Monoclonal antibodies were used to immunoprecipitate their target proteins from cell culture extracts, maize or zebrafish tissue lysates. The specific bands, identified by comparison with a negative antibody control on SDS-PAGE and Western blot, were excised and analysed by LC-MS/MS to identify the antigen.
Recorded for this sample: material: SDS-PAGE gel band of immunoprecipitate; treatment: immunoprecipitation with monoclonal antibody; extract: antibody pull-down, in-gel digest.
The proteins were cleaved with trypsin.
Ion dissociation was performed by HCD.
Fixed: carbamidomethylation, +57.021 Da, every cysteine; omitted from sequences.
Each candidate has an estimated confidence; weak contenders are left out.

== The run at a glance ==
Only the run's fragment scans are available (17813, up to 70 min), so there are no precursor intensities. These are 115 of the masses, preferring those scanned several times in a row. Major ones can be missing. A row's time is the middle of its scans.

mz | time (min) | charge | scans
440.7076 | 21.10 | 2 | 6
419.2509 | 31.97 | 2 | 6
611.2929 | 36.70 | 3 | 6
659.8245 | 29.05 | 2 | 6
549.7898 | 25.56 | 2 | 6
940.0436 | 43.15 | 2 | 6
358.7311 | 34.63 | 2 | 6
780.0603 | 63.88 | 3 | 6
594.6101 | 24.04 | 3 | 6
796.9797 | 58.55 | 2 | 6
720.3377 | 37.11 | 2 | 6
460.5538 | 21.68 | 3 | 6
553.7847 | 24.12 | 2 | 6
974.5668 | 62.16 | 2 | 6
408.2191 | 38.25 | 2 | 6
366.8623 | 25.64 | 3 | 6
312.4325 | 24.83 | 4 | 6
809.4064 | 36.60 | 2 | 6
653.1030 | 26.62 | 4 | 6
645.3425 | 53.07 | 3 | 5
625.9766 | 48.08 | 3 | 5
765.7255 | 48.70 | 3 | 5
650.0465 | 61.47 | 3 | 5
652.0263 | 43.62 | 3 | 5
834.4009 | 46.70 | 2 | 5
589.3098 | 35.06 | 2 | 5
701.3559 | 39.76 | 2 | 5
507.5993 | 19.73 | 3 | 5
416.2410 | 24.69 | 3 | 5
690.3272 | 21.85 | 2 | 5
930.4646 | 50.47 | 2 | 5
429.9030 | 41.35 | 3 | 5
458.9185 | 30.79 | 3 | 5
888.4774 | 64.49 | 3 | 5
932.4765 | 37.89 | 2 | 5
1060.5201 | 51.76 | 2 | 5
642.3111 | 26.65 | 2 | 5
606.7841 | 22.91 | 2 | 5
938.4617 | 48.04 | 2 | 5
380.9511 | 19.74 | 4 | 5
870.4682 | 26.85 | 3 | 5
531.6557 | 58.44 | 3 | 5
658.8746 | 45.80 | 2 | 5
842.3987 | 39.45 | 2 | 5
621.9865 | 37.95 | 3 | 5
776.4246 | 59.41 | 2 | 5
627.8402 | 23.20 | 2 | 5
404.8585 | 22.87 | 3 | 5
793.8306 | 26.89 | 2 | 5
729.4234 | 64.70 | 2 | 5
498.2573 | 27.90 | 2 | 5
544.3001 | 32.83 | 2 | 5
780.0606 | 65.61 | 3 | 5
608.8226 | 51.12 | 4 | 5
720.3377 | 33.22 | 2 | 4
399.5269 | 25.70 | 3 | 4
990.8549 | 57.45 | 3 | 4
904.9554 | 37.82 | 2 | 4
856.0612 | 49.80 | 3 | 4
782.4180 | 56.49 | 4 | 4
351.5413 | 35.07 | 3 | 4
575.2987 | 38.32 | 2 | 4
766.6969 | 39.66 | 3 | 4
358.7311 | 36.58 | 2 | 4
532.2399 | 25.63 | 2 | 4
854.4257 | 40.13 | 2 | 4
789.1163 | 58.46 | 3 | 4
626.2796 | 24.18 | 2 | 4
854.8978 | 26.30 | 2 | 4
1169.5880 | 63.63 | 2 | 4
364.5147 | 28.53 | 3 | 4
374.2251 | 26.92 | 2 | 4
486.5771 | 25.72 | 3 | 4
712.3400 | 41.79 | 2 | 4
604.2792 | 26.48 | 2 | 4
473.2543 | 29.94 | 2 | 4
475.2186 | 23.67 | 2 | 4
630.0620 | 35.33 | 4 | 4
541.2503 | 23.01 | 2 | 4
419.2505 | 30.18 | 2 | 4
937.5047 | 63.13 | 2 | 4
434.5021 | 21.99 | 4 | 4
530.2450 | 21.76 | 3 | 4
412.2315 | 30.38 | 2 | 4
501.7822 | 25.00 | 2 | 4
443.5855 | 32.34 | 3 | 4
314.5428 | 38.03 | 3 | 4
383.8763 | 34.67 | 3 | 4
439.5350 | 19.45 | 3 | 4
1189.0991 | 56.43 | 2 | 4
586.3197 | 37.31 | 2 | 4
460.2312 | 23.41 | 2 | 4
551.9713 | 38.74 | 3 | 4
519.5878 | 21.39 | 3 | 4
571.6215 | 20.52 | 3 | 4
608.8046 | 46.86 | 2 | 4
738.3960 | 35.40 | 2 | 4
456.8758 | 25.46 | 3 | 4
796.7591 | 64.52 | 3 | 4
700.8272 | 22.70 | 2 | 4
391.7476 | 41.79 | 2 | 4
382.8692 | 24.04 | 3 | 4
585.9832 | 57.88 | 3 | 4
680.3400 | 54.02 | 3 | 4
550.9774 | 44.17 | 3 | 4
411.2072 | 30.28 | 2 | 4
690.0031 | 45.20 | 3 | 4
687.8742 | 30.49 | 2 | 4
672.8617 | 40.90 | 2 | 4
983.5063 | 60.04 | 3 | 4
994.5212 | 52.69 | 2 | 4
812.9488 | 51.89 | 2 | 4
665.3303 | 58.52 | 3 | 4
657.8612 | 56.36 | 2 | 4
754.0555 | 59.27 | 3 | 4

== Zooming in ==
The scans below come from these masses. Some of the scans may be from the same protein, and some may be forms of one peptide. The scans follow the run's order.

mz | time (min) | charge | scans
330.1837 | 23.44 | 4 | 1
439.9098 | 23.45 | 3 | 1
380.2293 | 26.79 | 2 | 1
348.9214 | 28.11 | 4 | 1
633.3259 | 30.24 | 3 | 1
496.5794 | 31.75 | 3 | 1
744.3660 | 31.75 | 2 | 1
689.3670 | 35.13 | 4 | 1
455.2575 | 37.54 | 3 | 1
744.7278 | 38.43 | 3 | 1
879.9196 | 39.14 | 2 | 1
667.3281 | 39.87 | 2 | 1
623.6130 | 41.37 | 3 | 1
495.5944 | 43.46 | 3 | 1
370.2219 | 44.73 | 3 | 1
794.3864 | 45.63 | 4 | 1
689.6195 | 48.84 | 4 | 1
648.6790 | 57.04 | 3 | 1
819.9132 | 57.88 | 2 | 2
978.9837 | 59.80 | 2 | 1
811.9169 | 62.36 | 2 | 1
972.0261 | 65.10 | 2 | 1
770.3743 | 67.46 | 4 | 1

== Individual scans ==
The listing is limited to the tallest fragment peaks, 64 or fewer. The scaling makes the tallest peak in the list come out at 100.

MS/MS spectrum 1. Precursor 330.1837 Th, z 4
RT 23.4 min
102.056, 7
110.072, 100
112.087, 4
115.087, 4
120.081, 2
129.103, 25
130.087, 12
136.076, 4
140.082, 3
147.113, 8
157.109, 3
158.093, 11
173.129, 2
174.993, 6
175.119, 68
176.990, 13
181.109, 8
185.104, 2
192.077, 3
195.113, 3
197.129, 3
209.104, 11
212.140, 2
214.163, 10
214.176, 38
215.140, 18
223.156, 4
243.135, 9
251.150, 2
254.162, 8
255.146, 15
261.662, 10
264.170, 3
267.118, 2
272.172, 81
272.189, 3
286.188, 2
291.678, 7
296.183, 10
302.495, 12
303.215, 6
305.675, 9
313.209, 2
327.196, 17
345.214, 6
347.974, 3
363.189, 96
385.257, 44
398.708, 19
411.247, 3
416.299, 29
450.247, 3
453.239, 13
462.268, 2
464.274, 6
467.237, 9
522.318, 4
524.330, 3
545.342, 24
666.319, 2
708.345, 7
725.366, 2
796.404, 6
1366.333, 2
Labelled peaks: immonium E at 102.06, immonium H at 110.07, immonium R-NH3 at 112.09, b2++ at 157.11, y1-NH3+ at 158.09, y1+ at 175.12, internal AH-CO at 181.11, internal AH at 209.10, internal HL-CO at 223.16, internal HL at 251.15, y2-H2O+ at 254.16, y2-NH3+ at 255.15, y4++ at 261.66, y2+ at 272.17, b2-NH3+ at 296.18, b5++ at 305.68, b2+ at 313.21, b6++ at 363.19, y3+ at 385.26, b7++ at 398.71, b4-NH3+ at 464.27, b8++ at 467.24, y4+ at 522.32, b6-NH3+ at 708.35, b6+ at 725.37, b7+ at 796.40
Putative IDs:
1. RRPAEDAHLPR, probability 99%
Protein: Immunoglobulin-like domain-containing receptor 2 (ILDR2, Q71H61, Homo sapiens)

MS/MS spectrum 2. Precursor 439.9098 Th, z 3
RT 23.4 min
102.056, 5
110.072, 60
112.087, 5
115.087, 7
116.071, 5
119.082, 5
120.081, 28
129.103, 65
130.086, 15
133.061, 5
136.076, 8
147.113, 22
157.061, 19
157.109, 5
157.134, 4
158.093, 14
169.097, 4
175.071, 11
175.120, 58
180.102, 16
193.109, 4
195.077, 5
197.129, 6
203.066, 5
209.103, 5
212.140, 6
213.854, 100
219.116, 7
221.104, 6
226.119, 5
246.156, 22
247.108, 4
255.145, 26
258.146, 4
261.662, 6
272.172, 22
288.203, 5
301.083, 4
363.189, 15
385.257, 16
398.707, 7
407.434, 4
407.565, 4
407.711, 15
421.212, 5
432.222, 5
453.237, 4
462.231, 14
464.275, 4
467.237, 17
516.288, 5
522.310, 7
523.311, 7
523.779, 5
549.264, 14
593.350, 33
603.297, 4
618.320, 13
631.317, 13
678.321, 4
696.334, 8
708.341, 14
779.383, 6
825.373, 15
Same neutral mass as scan 1, in a different charge state and at about the same time. Shared peaks include that scan's b2++, b6++, b7++, b8++, y1+, y2+, y3+ and y4++.
Labelled peaks: immonium E at 102.06, immonium H at 110.07, immonium R-NH3 at 112.09, b2++ at 157.11, y1-NH3+ at 158.09, y1+ at 175.12, y2-NH3+ at 255.15, y4++ at 261.66, y2+ at 272.17, b6++ at 363.19, y3+ at 385.26, b7++ at 398.71, b4-NH3+ at 464.28, b8++ at 467.24, b9++ at 523.78, y5+ at 593.35, b6-NH3+ at 708.34, b7-NH3+ at 779.38
Putative IDs:
1. RRPAEDAHLPR, probability 99%
Protein: Immunoglobulin-like domain-containing receptor 2 (ILDR2, Q71H61, Homo sapiens)
Looks chimeric with: SDCKEFSSEAR, 3+, precursor 439.19. Ions: b2+ at 203.07, y2+ at 246.16, y4+ at 462.23, y5+ at 549.26, y6+ at 696.33, y7+ at 825.37

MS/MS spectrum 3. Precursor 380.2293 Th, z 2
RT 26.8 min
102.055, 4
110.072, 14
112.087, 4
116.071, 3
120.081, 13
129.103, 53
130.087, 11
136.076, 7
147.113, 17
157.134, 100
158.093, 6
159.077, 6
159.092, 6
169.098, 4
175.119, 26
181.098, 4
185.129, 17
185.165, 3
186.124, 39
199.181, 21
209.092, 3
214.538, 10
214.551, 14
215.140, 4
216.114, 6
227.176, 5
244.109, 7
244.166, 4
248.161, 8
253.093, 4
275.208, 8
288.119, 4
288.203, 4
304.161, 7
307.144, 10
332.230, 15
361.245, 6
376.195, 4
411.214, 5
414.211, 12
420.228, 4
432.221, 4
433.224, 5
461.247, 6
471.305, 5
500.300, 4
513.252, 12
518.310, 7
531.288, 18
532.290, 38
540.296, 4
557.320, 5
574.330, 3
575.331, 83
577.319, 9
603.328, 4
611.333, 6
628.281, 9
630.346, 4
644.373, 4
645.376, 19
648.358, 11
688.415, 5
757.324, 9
Labelled peaks: y1-H2O+ at 129.10, y1-NH3+ at 130.09, y1+ at 147.11, a2+ at 157.13, immonium W at 159.09, b2+ at 185.13, y2+ at 275.21, y3+ at 332.23, y4-H2O+ at 500.30, y4+ at 518.31, y5+ at 575.33, y6+ at 688.42
Putative IDs:
1. AIGWGKK, probability 99%
Protein: Metaxin-2 (MTX2, O75431, Homo sapiens)

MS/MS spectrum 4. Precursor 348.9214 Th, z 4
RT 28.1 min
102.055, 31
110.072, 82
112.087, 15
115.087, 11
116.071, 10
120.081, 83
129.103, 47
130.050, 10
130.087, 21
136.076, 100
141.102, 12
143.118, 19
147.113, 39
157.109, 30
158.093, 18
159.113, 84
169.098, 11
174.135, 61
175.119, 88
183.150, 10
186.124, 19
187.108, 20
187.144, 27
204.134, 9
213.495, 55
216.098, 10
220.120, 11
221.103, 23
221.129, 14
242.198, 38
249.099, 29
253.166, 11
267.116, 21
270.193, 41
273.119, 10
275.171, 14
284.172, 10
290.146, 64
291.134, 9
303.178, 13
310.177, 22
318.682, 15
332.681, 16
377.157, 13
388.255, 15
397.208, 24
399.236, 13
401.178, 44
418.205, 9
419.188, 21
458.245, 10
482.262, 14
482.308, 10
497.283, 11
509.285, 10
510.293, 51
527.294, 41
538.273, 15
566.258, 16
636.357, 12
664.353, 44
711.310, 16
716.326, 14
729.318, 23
Labelled peaks: immonium E at 102.06, immonium H at 110.07, immonium R-NH3 at 112.09, immonium F at 120.08, immonium Y at 136.08, y1-H2O+ at 157.11, y1-NH3+ at 158.09, y1+ at 175.12, a2+ at 242.20, b2-NH3+ at 253.17, b2+ at 270.19, y2-NH3+ at 273.12, y2+ at 290.15, b5++ at 332.68, b3+ at 399.24, y3-H2O+ at 401.18, y3+ at 419.19, b4-H2O+ at 509.29, b4+ at 527.29, y4+ at 566.26, a5+ at 636.36, b5+ at 664.35, y5-H2O+ at 711.31, y5+ at 729.32
Putative IDs:
1. RIEQHYFEDR, probability 99%
Protein: Metaxin-2 (MTX2, O75431, Homo sapiens)

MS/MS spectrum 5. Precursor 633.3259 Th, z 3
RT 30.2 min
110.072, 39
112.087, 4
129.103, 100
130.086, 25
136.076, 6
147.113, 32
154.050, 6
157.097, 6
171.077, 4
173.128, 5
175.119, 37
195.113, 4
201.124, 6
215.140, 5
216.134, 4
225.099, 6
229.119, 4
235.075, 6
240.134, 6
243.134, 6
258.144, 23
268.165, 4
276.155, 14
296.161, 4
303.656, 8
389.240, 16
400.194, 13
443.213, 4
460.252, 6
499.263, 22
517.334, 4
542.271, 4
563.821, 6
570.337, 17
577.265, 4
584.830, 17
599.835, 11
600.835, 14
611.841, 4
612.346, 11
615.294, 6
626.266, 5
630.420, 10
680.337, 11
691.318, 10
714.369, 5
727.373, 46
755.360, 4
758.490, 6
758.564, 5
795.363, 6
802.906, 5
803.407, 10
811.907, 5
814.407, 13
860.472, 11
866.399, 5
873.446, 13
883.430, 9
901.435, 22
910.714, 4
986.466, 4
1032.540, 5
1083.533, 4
Labelled peaks: immonium H at 110.07, immonium R-NH3 at 112.09, y1-H2O+ at 129.10, y1-NH3+ at 130.09, y1+ at 147.11, internal EV-CO at 201.12, internal LE-CO at 215.14, internal SH at 225.10, internal EV at 229.12, internal LE at 243.13, y2-H2O+ at 258.14, y2+ at 276.16, y3+ at 389.24, b4+ at 400.19, b5+ at 499.26, y4+ at 517.33, b11++ at 577.27, b6+ at 612.35, b12-NH3++ at 626.27, y5+ at 630.42, b13++ at 691.32, b7+ at 727.37, b14++ at 755.36, b15-H2O++ at 802.91, b15++ at 811.91, b8+ at 814.41, y7+ at 860.47, a9+ at 873.45, b9-H2O+ at 883.43, b9+ at 901.44
Putative IDs:
1. RGGEVLDSSHDDIKLEK, probability 99%
Protein: ATP-dependent clpX-like chaperone, mitochondrial (CLPX, O76031, Homo sapiens)

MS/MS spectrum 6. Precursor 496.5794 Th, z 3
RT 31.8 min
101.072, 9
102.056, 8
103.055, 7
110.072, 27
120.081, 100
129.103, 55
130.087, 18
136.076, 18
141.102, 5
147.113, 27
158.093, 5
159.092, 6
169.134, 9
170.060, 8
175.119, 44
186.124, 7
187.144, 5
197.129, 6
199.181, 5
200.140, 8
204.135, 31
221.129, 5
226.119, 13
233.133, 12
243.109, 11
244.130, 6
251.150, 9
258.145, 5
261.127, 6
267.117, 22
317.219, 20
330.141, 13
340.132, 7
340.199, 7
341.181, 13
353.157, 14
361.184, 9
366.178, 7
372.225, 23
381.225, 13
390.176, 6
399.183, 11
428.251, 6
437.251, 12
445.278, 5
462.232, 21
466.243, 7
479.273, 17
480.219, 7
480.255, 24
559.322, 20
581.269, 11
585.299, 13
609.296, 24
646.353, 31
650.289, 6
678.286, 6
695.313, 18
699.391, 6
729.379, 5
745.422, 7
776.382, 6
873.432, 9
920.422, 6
Labelled peaks: immonium Q at 101.07, immonium H at 110.07, immonium F at 120.08, y1-H2O+ at 129.10, y1-NH3+ at 130.09, y1+ at 147.11, y2-H2O+ at 186.12, y2+ at 204.14, y3+ at 317.22, internal SNQ at 330.14, b3+ at 353.16, internal HLD at 366.18, y4-NH3+ at 428.25, y4+ at 445.28, b4+ at 466.24, internal HLDN at 480.22, y5+ at 559.32, b5+ at 581.27, y6+ at 646.35, b6-NH3+ at 678.29, b6+ at 695.31
Putative IDs:
1. SQHLDNFSNQIGK, probability 99%
Protein: Coagulation factor V (F5, P12259, Homo sapiens)

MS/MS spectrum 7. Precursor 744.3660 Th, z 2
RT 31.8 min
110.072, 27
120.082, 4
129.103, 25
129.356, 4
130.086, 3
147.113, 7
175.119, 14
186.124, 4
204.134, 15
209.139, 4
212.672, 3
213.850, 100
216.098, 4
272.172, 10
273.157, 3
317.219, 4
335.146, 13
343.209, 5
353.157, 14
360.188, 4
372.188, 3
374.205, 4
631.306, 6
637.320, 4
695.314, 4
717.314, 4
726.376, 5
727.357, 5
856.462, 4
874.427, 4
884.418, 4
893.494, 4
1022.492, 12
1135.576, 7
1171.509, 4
The same neutral mass as scan 6, in a different charge state and at about the same time. The peaks in common include that scan's b3+, b6+, y1+, y2+ and y3+.
Labelled peaks: immonium H at 110.07, immonium F at 120.08, y1-H2O+ at 129.10, y1-NH3+ at 130.09, y1+ at 147.11, y2-H2O+ at 186.12, y2+ at 204.13, b2+ at 216.10, y3+ at 317.22, b3-H2O+ at 335.15, b3+ at 353.16, b6+ at 695.31, y9+ at 1022.49, y10+ at 1135.58, b10+ at 1171.51
Putative IDs:
1. SQHLDNFSNQIGK, probability 99%
Protein: Coagulation factor V (F5, P12259, Homo sapiens)

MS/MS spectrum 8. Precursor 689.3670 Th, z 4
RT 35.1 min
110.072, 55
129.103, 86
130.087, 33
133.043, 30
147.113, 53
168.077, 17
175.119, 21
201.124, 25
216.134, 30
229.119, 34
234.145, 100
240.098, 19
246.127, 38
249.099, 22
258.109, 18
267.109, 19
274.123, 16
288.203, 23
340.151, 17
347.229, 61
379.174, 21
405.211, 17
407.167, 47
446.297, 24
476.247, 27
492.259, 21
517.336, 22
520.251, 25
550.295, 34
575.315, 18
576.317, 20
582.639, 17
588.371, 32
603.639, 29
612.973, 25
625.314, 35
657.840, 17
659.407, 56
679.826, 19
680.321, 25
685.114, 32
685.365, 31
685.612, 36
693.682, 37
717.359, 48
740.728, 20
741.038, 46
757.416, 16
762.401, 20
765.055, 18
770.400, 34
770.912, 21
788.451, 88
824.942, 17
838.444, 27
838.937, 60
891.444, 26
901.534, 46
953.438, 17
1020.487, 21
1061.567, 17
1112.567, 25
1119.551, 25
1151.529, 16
Labelled peaks: immonium H at 110.07, y1-H2O+ at 129.10, y1-NH3+ at 130.09, immonium C(cam) at 133.04, y1+ at 147.11, b2-H2O+ at 168.08, internal TV at 201.12, y2-H2O+ at 216.13, y2+ at 234.15, internal CL-CO at 246.13, internal CL at 274.12, y3+ at 347.23, b4-NH3+ at 407.17, y4+ at 446.30, y5+ at 517.34, b5-NH3+ at 520.25, y6+ at 588.37, y7+ at 659.41, prec-NH3++++ at 685.11, prec-NH3++++ iso1 at 685.37, prec-NH3++++ iso2 at 685.61, y8+ at 788.45, b16-H2O++ at 838.44, b16-NH3++ at 838.94, y9+ at 901.53, y10+ at 1061.57
Putative IDs:
1. QGTHITVVSHSRPVGHCLEAAAVLSK, probability 90%
Protein: Pyruvate dehydrogenase E1 component subunit beta, mitochondrial (PDHB, P11177, Homo sapiens)

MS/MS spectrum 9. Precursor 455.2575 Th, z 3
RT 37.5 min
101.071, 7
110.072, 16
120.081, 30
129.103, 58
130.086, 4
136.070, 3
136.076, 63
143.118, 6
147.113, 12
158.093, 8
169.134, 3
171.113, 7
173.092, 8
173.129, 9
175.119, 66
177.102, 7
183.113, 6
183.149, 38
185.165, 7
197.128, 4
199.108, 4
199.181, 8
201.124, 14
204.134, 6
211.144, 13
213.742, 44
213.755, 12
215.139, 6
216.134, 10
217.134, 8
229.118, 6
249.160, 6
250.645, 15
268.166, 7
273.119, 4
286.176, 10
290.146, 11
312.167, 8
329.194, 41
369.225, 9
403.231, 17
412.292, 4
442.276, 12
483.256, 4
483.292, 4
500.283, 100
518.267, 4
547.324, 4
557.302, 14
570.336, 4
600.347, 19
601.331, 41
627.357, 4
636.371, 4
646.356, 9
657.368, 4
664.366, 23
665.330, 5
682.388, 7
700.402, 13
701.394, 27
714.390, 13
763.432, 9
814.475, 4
Labelled peaks: immonium Y at 136.08, y1-NH3+ at 158.09, internal TA at 173.09, internal VT-CO at 173.13, y1+ at 175.12, internal VT-H2O at 183.11, internal PL-CO at 183.15, b2-NH3+ at 199.11, internal VT at 201.12, internal PL at 211.14, b2+ at 216.13, internal LD at 229.12, y4++ at 250.65, internal TAL-H2O at 268.17, y2-NH3+ at 273.12, internal TAL at 286.18, y2+ at 290.15, y3+ at 403.23, y4-NH3+ at 483.26, b5-H2O+ at 483.29, y4+ at 500.28, y5+ at 601.33, a6+ at 636.37, b6-H2O+ at 646.36, b6+ at 664.37, y6-H2O+ at 682.39, y6+ at 700.40, b7+ at 763.43
Putative IDs:
1. SKTALYVTPLDR, probability 98%
Protein: CGG triplet repeat-binding protein 1 (CGGBP1, Q9UFW8, Homo sapiens)

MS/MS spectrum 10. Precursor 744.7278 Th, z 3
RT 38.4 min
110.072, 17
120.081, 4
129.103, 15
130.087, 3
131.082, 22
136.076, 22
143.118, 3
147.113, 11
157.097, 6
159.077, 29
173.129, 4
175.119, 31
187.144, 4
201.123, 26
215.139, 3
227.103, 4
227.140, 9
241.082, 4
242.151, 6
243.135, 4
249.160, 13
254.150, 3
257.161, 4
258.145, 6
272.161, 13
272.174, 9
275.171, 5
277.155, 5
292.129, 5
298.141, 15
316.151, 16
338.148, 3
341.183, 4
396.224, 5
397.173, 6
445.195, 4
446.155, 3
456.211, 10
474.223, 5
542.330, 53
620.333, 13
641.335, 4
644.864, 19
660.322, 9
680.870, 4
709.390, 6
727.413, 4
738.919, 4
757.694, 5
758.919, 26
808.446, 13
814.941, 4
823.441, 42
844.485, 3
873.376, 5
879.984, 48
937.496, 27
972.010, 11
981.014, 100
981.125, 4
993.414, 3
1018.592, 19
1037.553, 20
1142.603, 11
Labelled peaks: immonium H at 110.07, a2+ at 131.08, b2+ at 159.08, internal IS-CO at 173.13, y1+ at 175.12, internal IS at 201.12, internal IE-CO at 215.14, internal QL at 242.15, internal IE at 243.14, b3-H2O+ at 254.15, b3+ at 272.16, internal ISD-H2O at 298.14, internal ISD at 316.15, b4-H2O+ at 341.18, internal SDIE at 445.20, b5-H2O+ at 456.21, b5+ at 474.22, y11++ at 644.86, y12++ at 709.39, y13++ at 758.92, y7+ at 808.45, y14-NH3++ at 814.94, y14++ at 823.44, y15++ at 879.98, y16++ at 937.50, y17-H2O++ at 972.01, y17++ at 981.01, y9+ at 1018.59, y18++ at 1037.55
Putative IDs:
1. SAISDIEVENRPLPGHTQLR, probability 99%
Protein: Valine--tRNA ligase, mitochondrial (VARS2, Q5ST30, Homo sapiens)

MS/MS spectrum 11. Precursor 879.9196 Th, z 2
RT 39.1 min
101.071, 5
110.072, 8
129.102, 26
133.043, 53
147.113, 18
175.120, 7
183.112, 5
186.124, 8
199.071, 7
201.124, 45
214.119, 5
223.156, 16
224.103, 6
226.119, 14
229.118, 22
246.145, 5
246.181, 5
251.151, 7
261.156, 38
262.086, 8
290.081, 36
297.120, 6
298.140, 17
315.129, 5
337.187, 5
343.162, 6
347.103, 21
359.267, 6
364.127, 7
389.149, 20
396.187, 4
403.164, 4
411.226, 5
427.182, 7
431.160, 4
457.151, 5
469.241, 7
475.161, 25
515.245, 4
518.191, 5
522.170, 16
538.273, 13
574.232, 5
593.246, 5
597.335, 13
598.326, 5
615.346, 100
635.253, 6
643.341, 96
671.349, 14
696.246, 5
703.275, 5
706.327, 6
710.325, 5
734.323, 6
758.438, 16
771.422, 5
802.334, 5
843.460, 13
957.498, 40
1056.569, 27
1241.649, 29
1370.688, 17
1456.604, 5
Labelled peaks: no ion series assigned
Putative IDs: no confident match

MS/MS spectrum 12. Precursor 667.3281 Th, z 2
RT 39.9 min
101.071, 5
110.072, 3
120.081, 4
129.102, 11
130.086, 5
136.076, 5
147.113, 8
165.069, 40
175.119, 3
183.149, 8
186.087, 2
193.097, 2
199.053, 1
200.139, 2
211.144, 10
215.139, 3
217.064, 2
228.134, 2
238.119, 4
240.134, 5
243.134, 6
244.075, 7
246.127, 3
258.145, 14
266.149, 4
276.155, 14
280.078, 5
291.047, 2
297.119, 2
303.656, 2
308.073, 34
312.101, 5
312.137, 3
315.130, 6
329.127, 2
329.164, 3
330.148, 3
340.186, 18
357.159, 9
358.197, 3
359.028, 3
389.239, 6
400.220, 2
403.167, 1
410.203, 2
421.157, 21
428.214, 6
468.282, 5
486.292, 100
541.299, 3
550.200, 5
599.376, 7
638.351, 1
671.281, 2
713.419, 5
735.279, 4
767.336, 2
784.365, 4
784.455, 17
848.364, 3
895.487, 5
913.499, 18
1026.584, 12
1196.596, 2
Labelled peaks: y1-H2O+ at 129.10, y1-NH3+ at 130.09, y1+ at 147.11, internal IP-CO at 183.15, internal AN at 186.09, internal NI-CO at 200.14, internal IP at 211.14, internal LE-CO at 215.14, internal NI at 228.13, internal LE at 243.13, b2-CH4SO+ at 244.08, y2-H2O+ at 258.15, y2+ at 276.16, a2+ at 280.08, internal EAN-H2O at 297.12, b2+ at 308.07, internal EAN at 315.13, internal PLE at 340.19, b3-CH4SO+ at 357.16, y3+ at 389.24, internal CLE at 403.17, b3+ at 421.16, internal LEAN at 428.21, y4-H2O+ at 468.28, y4+ at 486.29, b4+ at 550.20, y5+ at 599.38, b6-CH4SO+ at 671.28, y6+ at 713.42, b6+ at 735.28, b7-CH4SO+ at 784.37, y7+ at 784.46, b7+ at 848.36, y8-H2O+ at 895.49, y8+ at 913.50, y9+ at 1026.58
Putative IDs:
1. M(ox)CLEANIPLEK, probability 99%
Protein: CGG triplet repeat-binding protein 1 (CGGBP1, Q9UFW8, Homo sapiens)

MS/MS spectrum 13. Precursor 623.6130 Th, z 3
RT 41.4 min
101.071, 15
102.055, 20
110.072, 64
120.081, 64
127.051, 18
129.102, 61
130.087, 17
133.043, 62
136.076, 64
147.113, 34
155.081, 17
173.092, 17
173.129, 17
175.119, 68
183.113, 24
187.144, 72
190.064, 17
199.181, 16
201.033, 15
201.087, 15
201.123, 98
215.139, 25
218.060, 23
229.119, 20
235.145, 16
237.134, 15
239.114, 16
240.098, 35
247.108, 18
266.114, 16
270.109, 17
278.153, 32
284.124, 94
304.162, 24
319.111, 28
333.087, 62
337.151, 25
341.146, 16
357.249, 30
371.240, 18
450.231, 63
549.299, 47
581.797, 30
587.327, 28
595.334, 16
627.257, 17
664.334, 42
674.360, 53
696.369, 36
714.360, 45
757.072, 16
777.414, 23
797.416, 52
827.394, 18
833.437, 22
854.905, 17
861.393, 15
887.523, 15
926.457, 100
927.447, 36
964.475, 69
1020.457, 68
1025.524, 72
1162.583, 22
Labelled peaks: immonium E at 102.06, immonium H at 110.07, immonium F at 120.08, a1+ at 133.04, y1+ at 175.12, a2+ at 190.06, b2+ at 218.06, b3+ at 333.09, y4+ at 450.23, y5+ at 549.30, y10++ at 581.80, y6+ at 696.37, y7+ at 797.42, y15++ at 854.91, y8+ at 926.46, y9+ at 1025.52, y10+ at 1162.58
Putative IDs:
1. CGDLCTHVETFVSSTR, probability 99%
Protein: ATP-dependent clpX-like chaperone, mitochondrial (CLPX, O76031, Homo sapiens)

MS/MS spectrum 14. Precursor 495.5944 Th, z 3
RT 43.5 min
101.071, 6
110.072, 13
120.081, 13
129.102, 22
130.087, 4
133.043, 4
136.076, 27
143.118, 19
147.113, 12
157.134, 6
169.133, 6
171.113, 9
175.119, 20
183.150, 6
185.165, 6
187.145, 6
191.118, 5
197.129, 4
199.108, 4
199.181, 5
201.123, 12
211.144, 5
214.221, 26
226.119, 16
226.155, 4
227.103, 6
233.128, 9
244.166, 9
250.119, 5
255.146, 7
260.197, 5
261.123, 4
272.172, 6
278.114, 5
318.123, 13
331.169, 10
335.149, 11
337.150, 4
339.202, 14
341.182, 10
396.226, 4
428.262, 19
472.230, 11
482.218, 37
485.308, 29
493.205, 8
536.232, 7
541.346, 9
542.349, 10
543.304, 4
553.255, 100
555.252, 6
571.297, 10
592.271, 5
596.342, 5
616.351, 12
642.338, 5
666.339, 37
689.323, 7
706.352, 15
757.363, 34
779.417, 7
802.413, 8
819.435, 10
Labelled peaks: immonium F at 120.08, immonium C(cam) at 133.04, immonium Y at 136.08, y1+ at 175.12, b2-NH3+ at 211.14, internal NY-CO at 250.12, internal NY at 278.11, y2-NH3+ at 318.12, y2+ at 335.15, y3+ at 482.22, y4-NH3+ at 536.23, y4+ at 553.26, y5+ at 666.34, b6-NH3+ at 689.32, b6+ at 706.35, y6+ at 779.42, b7-NH3+ at 802.41, b7+ at 819.44
Putative IDs:
1. VKNYSNLLAFCR, probability 99%
Protein: Metaxin-2 (MTX2, O75431, Homo sapiens)
Looks chimeric with: RWEVADLQPQLK, 3+, precursor 494.94. Ions: y1+ at 147.11, y2+ at 260.20, b3+ at 472.23, y4+ at 485.31, b4+ at 571.30, b5+ at 642.34, b6+ at 757.36

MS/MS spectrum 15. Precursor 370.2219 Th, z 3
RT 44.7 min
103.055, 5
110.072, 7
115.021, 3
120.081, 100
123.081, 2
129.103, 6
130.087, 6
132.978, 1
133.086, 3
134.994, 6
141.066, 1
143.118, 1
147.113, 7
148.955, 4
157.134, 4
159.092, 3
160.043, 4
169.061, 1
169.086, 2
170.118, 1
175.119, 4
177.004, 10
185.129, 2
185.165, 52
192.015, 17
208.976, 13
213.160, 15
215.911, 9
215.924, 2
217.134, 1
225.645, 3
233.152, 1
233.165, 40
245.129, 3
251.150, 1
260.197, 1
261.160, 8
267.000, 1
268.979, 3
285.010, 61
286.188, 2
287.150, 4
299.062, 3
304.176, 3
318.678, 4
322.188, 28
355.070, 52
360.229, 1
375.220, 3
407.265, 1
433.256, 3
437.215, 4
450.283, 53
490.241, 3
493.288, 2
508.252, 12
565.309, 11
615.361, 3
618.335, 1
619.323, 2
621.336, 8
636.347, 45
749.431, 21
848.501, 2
Labelled peaks: immonium F at 120.08, y1-H2O+ at 129.10, y1-NH3+ at 130.09, y1+ at 147.11, internal IA-CO at 157.13, internal IA at 185.13, internal IV-CO at 185.17, internal IV at 213.16, y3-NH3++ at 217.13, y3++ at 225.65, a2+ at 233.17, b2+ at 261.16, y2-NH3+ at 286.19, internal FR at 304.18, y5++ at 318.68, b3+ at 360.23, y6++ at 375.22, y3-NH3+ at 433.26, y3+ at 450.28, internal ADFR at 490.24, y4+ at 565.31, y5-H2O+ at 618.34, y5-NH3+ at 619.32, y5+ at 636.35, y6+ at 749.43, y7+ at 848.50
Putative IDs:
1. FIVIADFRK, probability 99%
Protein: Ribose-5-phosphate isomerase (RPIA, P49247, Homo sapiens)

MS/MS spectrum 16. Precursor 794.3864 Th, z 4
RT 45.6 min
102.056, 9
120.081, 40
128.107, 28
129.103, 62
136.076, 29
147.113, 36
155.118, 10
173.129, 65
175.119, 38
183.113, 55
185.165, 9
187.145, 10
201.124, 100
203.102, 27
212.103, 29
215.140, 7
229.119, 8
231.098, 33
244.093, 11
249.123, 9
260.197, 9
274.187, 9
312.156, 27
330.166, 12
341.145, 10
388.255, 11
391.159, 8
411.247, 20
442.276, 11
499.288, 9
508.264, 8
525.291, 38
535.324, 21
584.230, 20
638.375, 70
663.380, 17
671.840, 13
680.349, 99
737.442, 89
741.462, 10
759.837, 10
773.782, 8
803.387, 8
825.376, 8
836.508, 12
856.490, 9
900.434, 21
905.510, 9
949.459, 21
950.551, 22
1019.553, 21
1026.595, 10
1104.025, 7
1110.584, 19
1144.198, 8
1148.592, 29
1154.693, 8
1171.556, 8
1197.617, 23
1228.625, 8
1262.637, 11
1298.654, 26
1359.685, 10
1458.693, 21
Labelled peaks: immonium E at 102.06, immonium F at 120.08, a2+ at 173.13, y1+ at 175.12, b2-H2O+ at 183.11, b2+ at 201.12, internal TE-CO at 203.10, internal TE at 231.10, internal GGE at 244.09, y2+ at 274.19, b3-H2O+ at 312.16, b3+ at 330.17, internal EFGG at 391.16, y3+ at 411.25, y4-NH3+ at 508.26, y4+ at 525.29, y5+ at 638.38, y6+ at 737.44, y13++ at 803.39, y7+ at 836.51, y8+ at 950.55, y9+ at 1110.58, y20++ at 1171.56, y10+ at 1197.62, y11+ at 1298.65, y12+ at 1458.69
Putative IDs:
1. VTEFGGELHEDGGKLFCTSCNVVLNHVR, probability 99%
Protein: CGG triplet repeat-binding protein 1 (CGGBP1, Q9UFW8, Homo sapiens)

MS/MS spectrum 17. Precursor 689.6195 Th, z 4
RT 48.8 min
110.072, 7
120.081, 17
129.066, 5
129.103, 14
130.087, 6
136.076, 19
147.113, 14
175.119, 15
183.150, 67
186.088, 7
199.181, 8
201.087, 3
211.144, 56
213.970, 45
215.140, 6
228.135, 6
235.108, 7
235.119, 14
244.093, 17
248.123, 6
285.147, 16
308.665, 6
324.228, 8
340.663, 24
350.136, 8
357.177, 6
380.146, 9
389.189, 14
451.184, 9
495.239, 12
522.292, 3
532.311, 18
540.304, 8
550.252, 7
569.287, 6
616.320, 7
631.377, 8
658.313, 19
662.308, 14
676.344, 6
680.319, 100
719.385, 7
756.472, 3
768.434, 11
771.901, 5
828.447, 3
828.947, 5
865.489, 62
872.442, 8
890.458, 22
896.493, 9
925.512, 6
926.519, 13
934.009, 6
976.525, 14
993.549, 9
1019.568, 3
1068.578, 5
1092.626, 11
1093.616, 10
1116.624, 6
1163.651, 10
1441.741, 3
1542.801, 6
Labelled peaks: immonium H at 110.07, internal GA at 129.07, y1-H2O+ at 129.10, y1-NH3+ at 130.09, immonium Y at 136.08, y1+ at 147.11, internal PL-CO at 183.15, internal GQ at 186.09, internal PL at 211.14, internal IT at 215.14, internal VQ at 228.14, internal YA at 235.11, b2+ at 235.12, b4++ at 248.12, internal LPL at 324.23, b6++ at 340.66, internal DYA at 350.14, internal TDY at 380.15, b7++ at 389.19, internal TDYA at 451.18, b4+ at 495.24, y6+ at 532.31, internal PLITD at 540.30, b6-CH4SO+ at 616.32, y7+ at 631.38, b6-H2O+ at 662.31, b6+ at 680.32, y8+ at 768.43, y15++ at 771.90, y16++ at 828.45, y16++ iso1 at 828.95, y9+ at 865.49, b8-H2O+ at 872.44, b8+ at 890.46, y10-NH3+ at 976.53, y10+ at 993.55, y11+ at 1092.63, y12+ at 1163.65, y14+ at 1441.74, y15+ at 1542.80
Putative IDs:
1. HPLM(ox)GQPLPLITDYAVQPHVGTGAVK, probability 99%
Protein: Valine--tRNA ligase, mitochondrial (VARS2, Q5ST30, Homo sapiens)

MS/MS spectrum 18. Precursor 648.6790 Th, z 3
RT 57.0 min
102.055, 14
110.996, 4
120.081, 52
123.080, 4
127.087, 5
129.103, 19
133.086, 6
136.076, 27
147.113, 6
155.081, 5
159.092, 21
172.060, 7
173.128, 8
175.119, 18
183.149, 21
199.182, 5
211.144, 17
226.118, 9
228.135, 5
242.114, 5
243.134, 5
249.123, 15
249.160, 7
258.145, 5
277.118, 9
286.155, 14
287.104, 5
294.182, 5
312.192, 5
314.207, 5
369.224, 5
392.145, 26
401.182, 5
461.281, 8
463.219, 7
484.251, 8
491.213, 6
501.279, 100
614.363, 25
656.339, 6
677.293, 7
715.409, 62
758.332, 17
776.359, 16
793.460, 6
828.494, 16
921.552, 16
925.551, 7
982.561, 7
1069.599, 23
Labelled peaks: immonium E at 102.06, immonium F at 120.08, internal GP-CO at 127.09, internal GP at 155.08, immonium W at 159.09, y1+ at 175.12, internal PL-CO at 183.15, internal PL at 211.14, internal PQ at 226.12, internal SGP at 242.11, a2+ at 249.12, b2+ at 277.12, internal VW at 286.16, internal PLT-H2O at 294.18, internal PLT at 312.19, b3+ at 392.15, internal DVW at 401.18, a4+ at 463.22, y4-NH3+ at 484.25, b4+ at 491.21, y4+ at 501.28, y5+ at 614.36, b5+ at 677.29, y6+ at 715.41, b6+ at 776.36, y7+ at 828.49, y8+ at 925.55, y9+ at 982.56, y10+ at 1069.60
Putative IDs:
1. FEDVWVVSGPLTLPQTR, probability 99%
Protein: Nuclease EXOG, mitochondrial (EXOG, Q9Y2C4, Homo sapiens)

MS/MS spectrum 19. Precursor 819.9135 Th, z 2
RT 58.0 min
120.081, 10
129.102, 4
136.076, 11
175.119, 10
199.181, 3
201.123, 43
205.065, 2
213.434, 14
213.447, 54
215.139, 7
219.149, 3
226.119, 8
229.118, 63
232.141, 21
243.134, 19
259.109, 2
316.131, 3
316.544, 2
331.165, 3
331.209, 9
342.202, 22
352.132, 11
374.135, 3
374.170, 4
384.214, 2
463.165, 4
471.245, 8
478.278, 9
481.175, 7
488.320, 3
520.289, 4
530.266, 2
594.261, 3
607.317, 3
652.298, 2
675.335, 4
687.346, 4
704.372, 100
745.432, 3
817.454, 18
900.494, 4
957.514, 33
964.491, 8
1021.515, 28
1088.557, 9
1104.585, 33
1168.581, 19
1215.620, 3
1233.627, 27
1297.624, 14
Labelled peaks: immonium F at 120.08, y1+ at 175.12, a2+ at 201.12, internal GM(ox) at 205.07, internal IE-CO at 215.14, b2+ at 229.12, y2+ at 232.14, internal IE at 243.13, y3+ at 331.21, b3+ at 342.20, internal FGM(ox) at 352.13, internal PEF at 374.17, b4+ at 471.25, y4+ at 478.28, internal EFGM(ox) at 481.18, y5+ at 607.32, b6+ at 675.34, y6-NH3+ at 687.35, y6+ at 704.37, y7+ at 817.45, y8-CH4SO+ at 900.49, y9-CH4SO+ at 957.51, y8+ at 964.49, y9+ at 1021.52, y10-CH4SO+ at 1104.59, y10+ at 1168.58, y11-CH4SO+ at 1233.63, y11+ at 1297.62
Putative IDs:
1. DLIEFGM(ox)IPEFVGR, probability 99%
Protein: ATP-dependent clpX-like chaperone, mitochondrial (CLPX, O76031, Homo sapiens)

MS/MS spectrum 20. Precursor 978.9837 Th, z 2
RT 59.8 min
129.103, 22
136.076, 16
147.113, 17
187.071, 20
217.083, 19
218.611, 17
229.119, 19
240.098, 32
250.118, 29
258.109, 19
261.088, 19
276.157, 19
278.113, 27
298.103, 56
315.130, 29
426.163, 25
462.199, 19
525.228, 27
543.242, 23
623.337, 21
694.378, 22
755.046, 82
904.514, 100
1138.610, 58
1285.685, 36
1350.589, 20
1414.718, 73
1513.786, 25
Labelled peaks: y1-H2O+ at 129.10, y1+ at 147.11, b2+ at 187.07, internal VE at 229.12, internal EQ-H2O at 240.10, internal EQ at 258.11, y2+ at 276.16, b3-H2O+ at 298.10, internal GEQ at 315.13, b4-H2O+ at 426.16, b5-H2O+ at 525.23, b5+ at 543.24, y5+ at 623.34, y6+ at 694.38, y8+ at 904.51, y10+ at 1138.61, y11+ at 1285.69, y12+ at 1414.72, y13+ at 1513.79
Putative IDs:
1. EGEQVEFSFPLAFTVEK, probability 99%
Protein: T-cell surface glycoprotein CD4 (CD4, P01730, Homo sapiens)

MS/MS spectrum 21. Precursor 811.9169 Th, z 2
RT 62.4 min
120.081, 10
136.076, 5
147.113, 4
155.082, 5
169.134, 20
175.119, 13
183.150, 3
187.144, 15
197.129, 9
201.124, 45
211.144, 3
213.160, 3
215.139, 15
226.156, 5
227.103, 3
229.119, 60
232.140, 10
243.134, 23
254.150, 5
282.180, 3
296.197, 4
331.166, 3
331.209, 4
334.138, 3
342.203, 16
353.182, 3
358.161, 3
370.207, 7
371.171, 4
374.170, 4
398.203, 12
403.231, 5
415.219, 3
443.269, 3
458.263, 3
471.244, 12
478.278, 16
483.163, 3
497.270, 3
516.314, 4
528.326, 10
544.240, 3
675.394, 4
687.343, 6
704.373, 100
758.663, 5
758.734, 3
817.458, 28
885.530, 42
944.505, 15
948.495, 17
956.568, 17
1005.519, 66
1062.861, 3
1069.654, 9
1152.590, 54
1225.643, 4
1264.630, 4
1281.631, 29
Against scan 19, this peptide measures about 15.99 Da lighter. Recurring here: scan 19's b3+, b4+, y1+, y2+, y3+, y4+, y6+ and y7+. Moved by the same mass: that scan's y8+ to 948.50, y9+ to 1005.52, y10+ to 1152.59, y11+ to 1281.63.
Labelled peaks: immonium F at 120.08, y1+ at 175.12, internal IP-CO at 183.15, a2+ at 201.12, internal IP at 211.14, internal IE-CO at 215.14, internal PE at 227.10, b2+ at 229.12, y2+ at 232.14, internal IE at 243.13, y3+ at 331.21, internal EFG at 334.14, b3+ at 342.20, internal PEF at 374.17, b4+ at 471.24, y4+ at 478.28, y6-NH3+ at 687.34, y6+ at 704.37, y7+ at 817.46, y8+ at 948.50, y9+ at 1005.52, y10+ at 1152.59, y11+ at 1281.63
Putative IDs:
1. DLIEFGMIPEFVGR, probability 99%
Protein: ATP-dependent clpX-like chaperone, mitochondrial (CLPX, O76031, Homo sapiens)
Looks chimeric with: SGGPVVVLVQLEREEEVTGPVIAPLFPQKR, 4+, precursor 811.71. Ions: b5+ at 398.20, b6+ at 497.27, y4+ at 528.33, y5+ at 675.39, y7+ at 885.53, y8+ at 956.57, y9+ at 1069.65

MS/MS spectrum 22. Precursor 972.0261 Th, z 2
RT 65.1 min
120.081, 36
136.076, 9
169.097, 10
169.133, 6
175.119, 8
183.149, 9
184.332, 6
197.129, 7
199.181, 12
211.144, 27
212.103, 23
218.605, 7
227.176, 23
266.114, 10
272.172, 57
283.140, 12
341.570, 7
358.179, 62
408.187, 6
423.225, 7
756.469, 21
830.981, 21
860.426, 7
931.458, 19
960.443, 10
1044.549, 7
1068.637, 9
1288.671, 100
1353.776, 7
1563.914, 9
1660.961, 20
Labelled peaks: immonium F at 120.08, y1+ at 175.12, a2+ at 199.18, b2+ at 227.18, internal PLM(ox) at 358.18, y6+ at 860.43, y7+ at 931.46, y8+ at 1044.55, y10+ at 1288.67
Putative IDs:
1. LLAPLM(ox)PFLAEELWQR, probability 90%
Protein: Valine--tRNA ligase, mitochondrial (VARS2, Q5ST30, Homo sapiens)

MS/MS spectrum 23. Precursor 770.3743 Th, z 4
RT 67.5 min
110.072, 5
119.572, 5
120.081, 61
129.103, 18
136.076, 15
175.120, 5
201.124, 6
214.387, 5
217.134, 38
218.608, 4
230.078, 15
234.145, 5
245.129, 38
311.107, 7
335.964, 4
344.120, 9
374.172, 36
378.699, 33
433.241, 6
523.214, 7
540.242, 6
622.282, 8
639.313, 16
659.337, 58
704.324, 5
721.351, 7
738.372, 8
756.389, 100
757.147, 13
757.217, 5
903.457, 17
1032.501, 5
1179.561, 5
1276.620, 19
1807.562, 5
Labelled peaks: immonium F at 120.08, y1-H2O+ at 129.10, immonium Y at 136.08, internal PF-CO at 217.13, b2+ at 230.08, y2+ at 234.15, internal PF at 245.13, internal M(ox)Y at 311.11, b3+ at 344.12, internal PFE at 374.17, y7++ at 378.70, y4+ at 433.24, b5-NH3+ at 523.21, b5+ at 540.24, b6-NH3+ at 622.28, b6+ at 639.31, y6+ at 659.34, b7-NH3+ at 721.35, b7+ at 738.37, y7+ at 756.39, y8+ at 903.46, y9+ at 1032.50, y10+ at 1179.56, y11+ at 1276.62
Putative IDs:
1. DNNPVVVLENELM(ox)YGVPFEFPPEAQSK, probability 99%
Protein: Pyruvate dehydrogenase E1 component subunit beta, mitochondrial (PDHB, P11177, Homo sapiens)

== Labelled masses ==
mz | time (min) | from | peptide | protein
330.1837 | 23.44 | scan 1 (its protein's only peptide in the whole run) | RRPAEDAHLPR | ILDR2 (rests on one peptide)
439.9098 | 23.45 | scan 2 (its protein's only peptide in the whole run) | RRPAEDAHLPR | ILDR2 (rests on one peptide)
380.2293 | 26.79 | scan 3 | AIGWGKK | MTX2
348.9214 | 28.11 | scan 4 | RIEQHYFEDR | MTX2
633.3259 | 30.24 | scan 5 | RGGEVLDSSHDDIKLEK | CLPX
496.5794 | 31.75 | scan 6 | SQHLDNFSNQIGK | F5
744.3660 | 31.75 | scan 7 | SQHLDNFSNQIGK | F5
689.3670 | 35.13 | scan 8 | QGTHITVVSHSRPVGHCLEAAAVLSK | PDHB
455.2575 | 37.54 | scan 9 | SKTALYVTPLDR | CGGBP1
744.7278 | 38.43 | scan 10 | SAISDIEVENRPLPGHTQLR | VARS2
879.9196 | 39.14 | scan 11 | unlabelled | -
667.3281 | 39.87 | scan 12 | M(ox)CLEANIPLEK | CGGBP1
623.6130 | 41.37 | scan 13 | CGDLCTHVETFVSSTR | CLPX
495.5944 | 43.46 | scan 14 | VKNYSNLLAFCR | MTX2
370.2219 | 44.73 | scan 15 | FIVIADFRK | RPIA
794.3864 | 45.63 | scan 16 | VTEFGGELHEDGGKLFCTSCNVVLNHVR | CGGBP1
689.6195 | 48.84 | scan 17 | HPLM(ox)GQPLPLITDYAVQPHVGTGAVK | VARS2
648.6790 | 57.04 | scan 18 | FEDVWVVSGPLTLPQTR | EXOG
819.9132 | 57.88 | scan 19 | DLIEFGM(ox)IPEFVGR | CLPX
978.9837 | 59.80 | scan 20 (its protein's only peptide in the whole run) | EGEQVEFSFPLAFTVEK | CD4 (rests on one peptide)
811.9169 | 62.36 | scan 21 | DLIEFGMIPEFVGR | CLPX
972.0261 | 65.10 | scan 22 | LLAPLM(ox)PFLAEELWQR | VARS2
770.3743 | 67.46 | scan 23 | DNNPVVVLENELM(ox)YGVPFEFPPEAQSK | PDHB

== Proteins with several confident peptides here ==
- Scans 3, 4 and 14: 3 peptides of Metaxin-2 (MTX2, O75431, Homo sapiens). These scans cover residues 171-177 and 236-257 of its 263 residues.
- Scans 5, 13, 19 and 21: 3 peptides of ATP-dependent clpX-like chaperone, mitochondrial (CLPX, O76031, Homo sapiens). These scans cover residues 108-123, 270-286 and 486-499 of its 633 residues.
- Scans 8 and 23: 2 peptides of Pyruvate dehydrogenase E1 component subunit beta, mitochondrial (PDHB, P11177, Homo sapiens). These scans cover residues 193-219 and 233-258 of its 359 residues.
- Scans 9, 12 and 16: 3 peptides of CGG triplet repeat-binding protein 1 (CGGBP1, Q9UFW8, Homo sapiens). These scans cover residues 15-54 and 110-120 of its 167 residues.
- Scans 10, 17 and 22: 3 peptides of Valine--tRNA ligase, mitochondrial (VARS2, Q5ST30, Homo sapiens). These scans cover residues 285-304, 367-392 and 852-867 of its 1063 residues.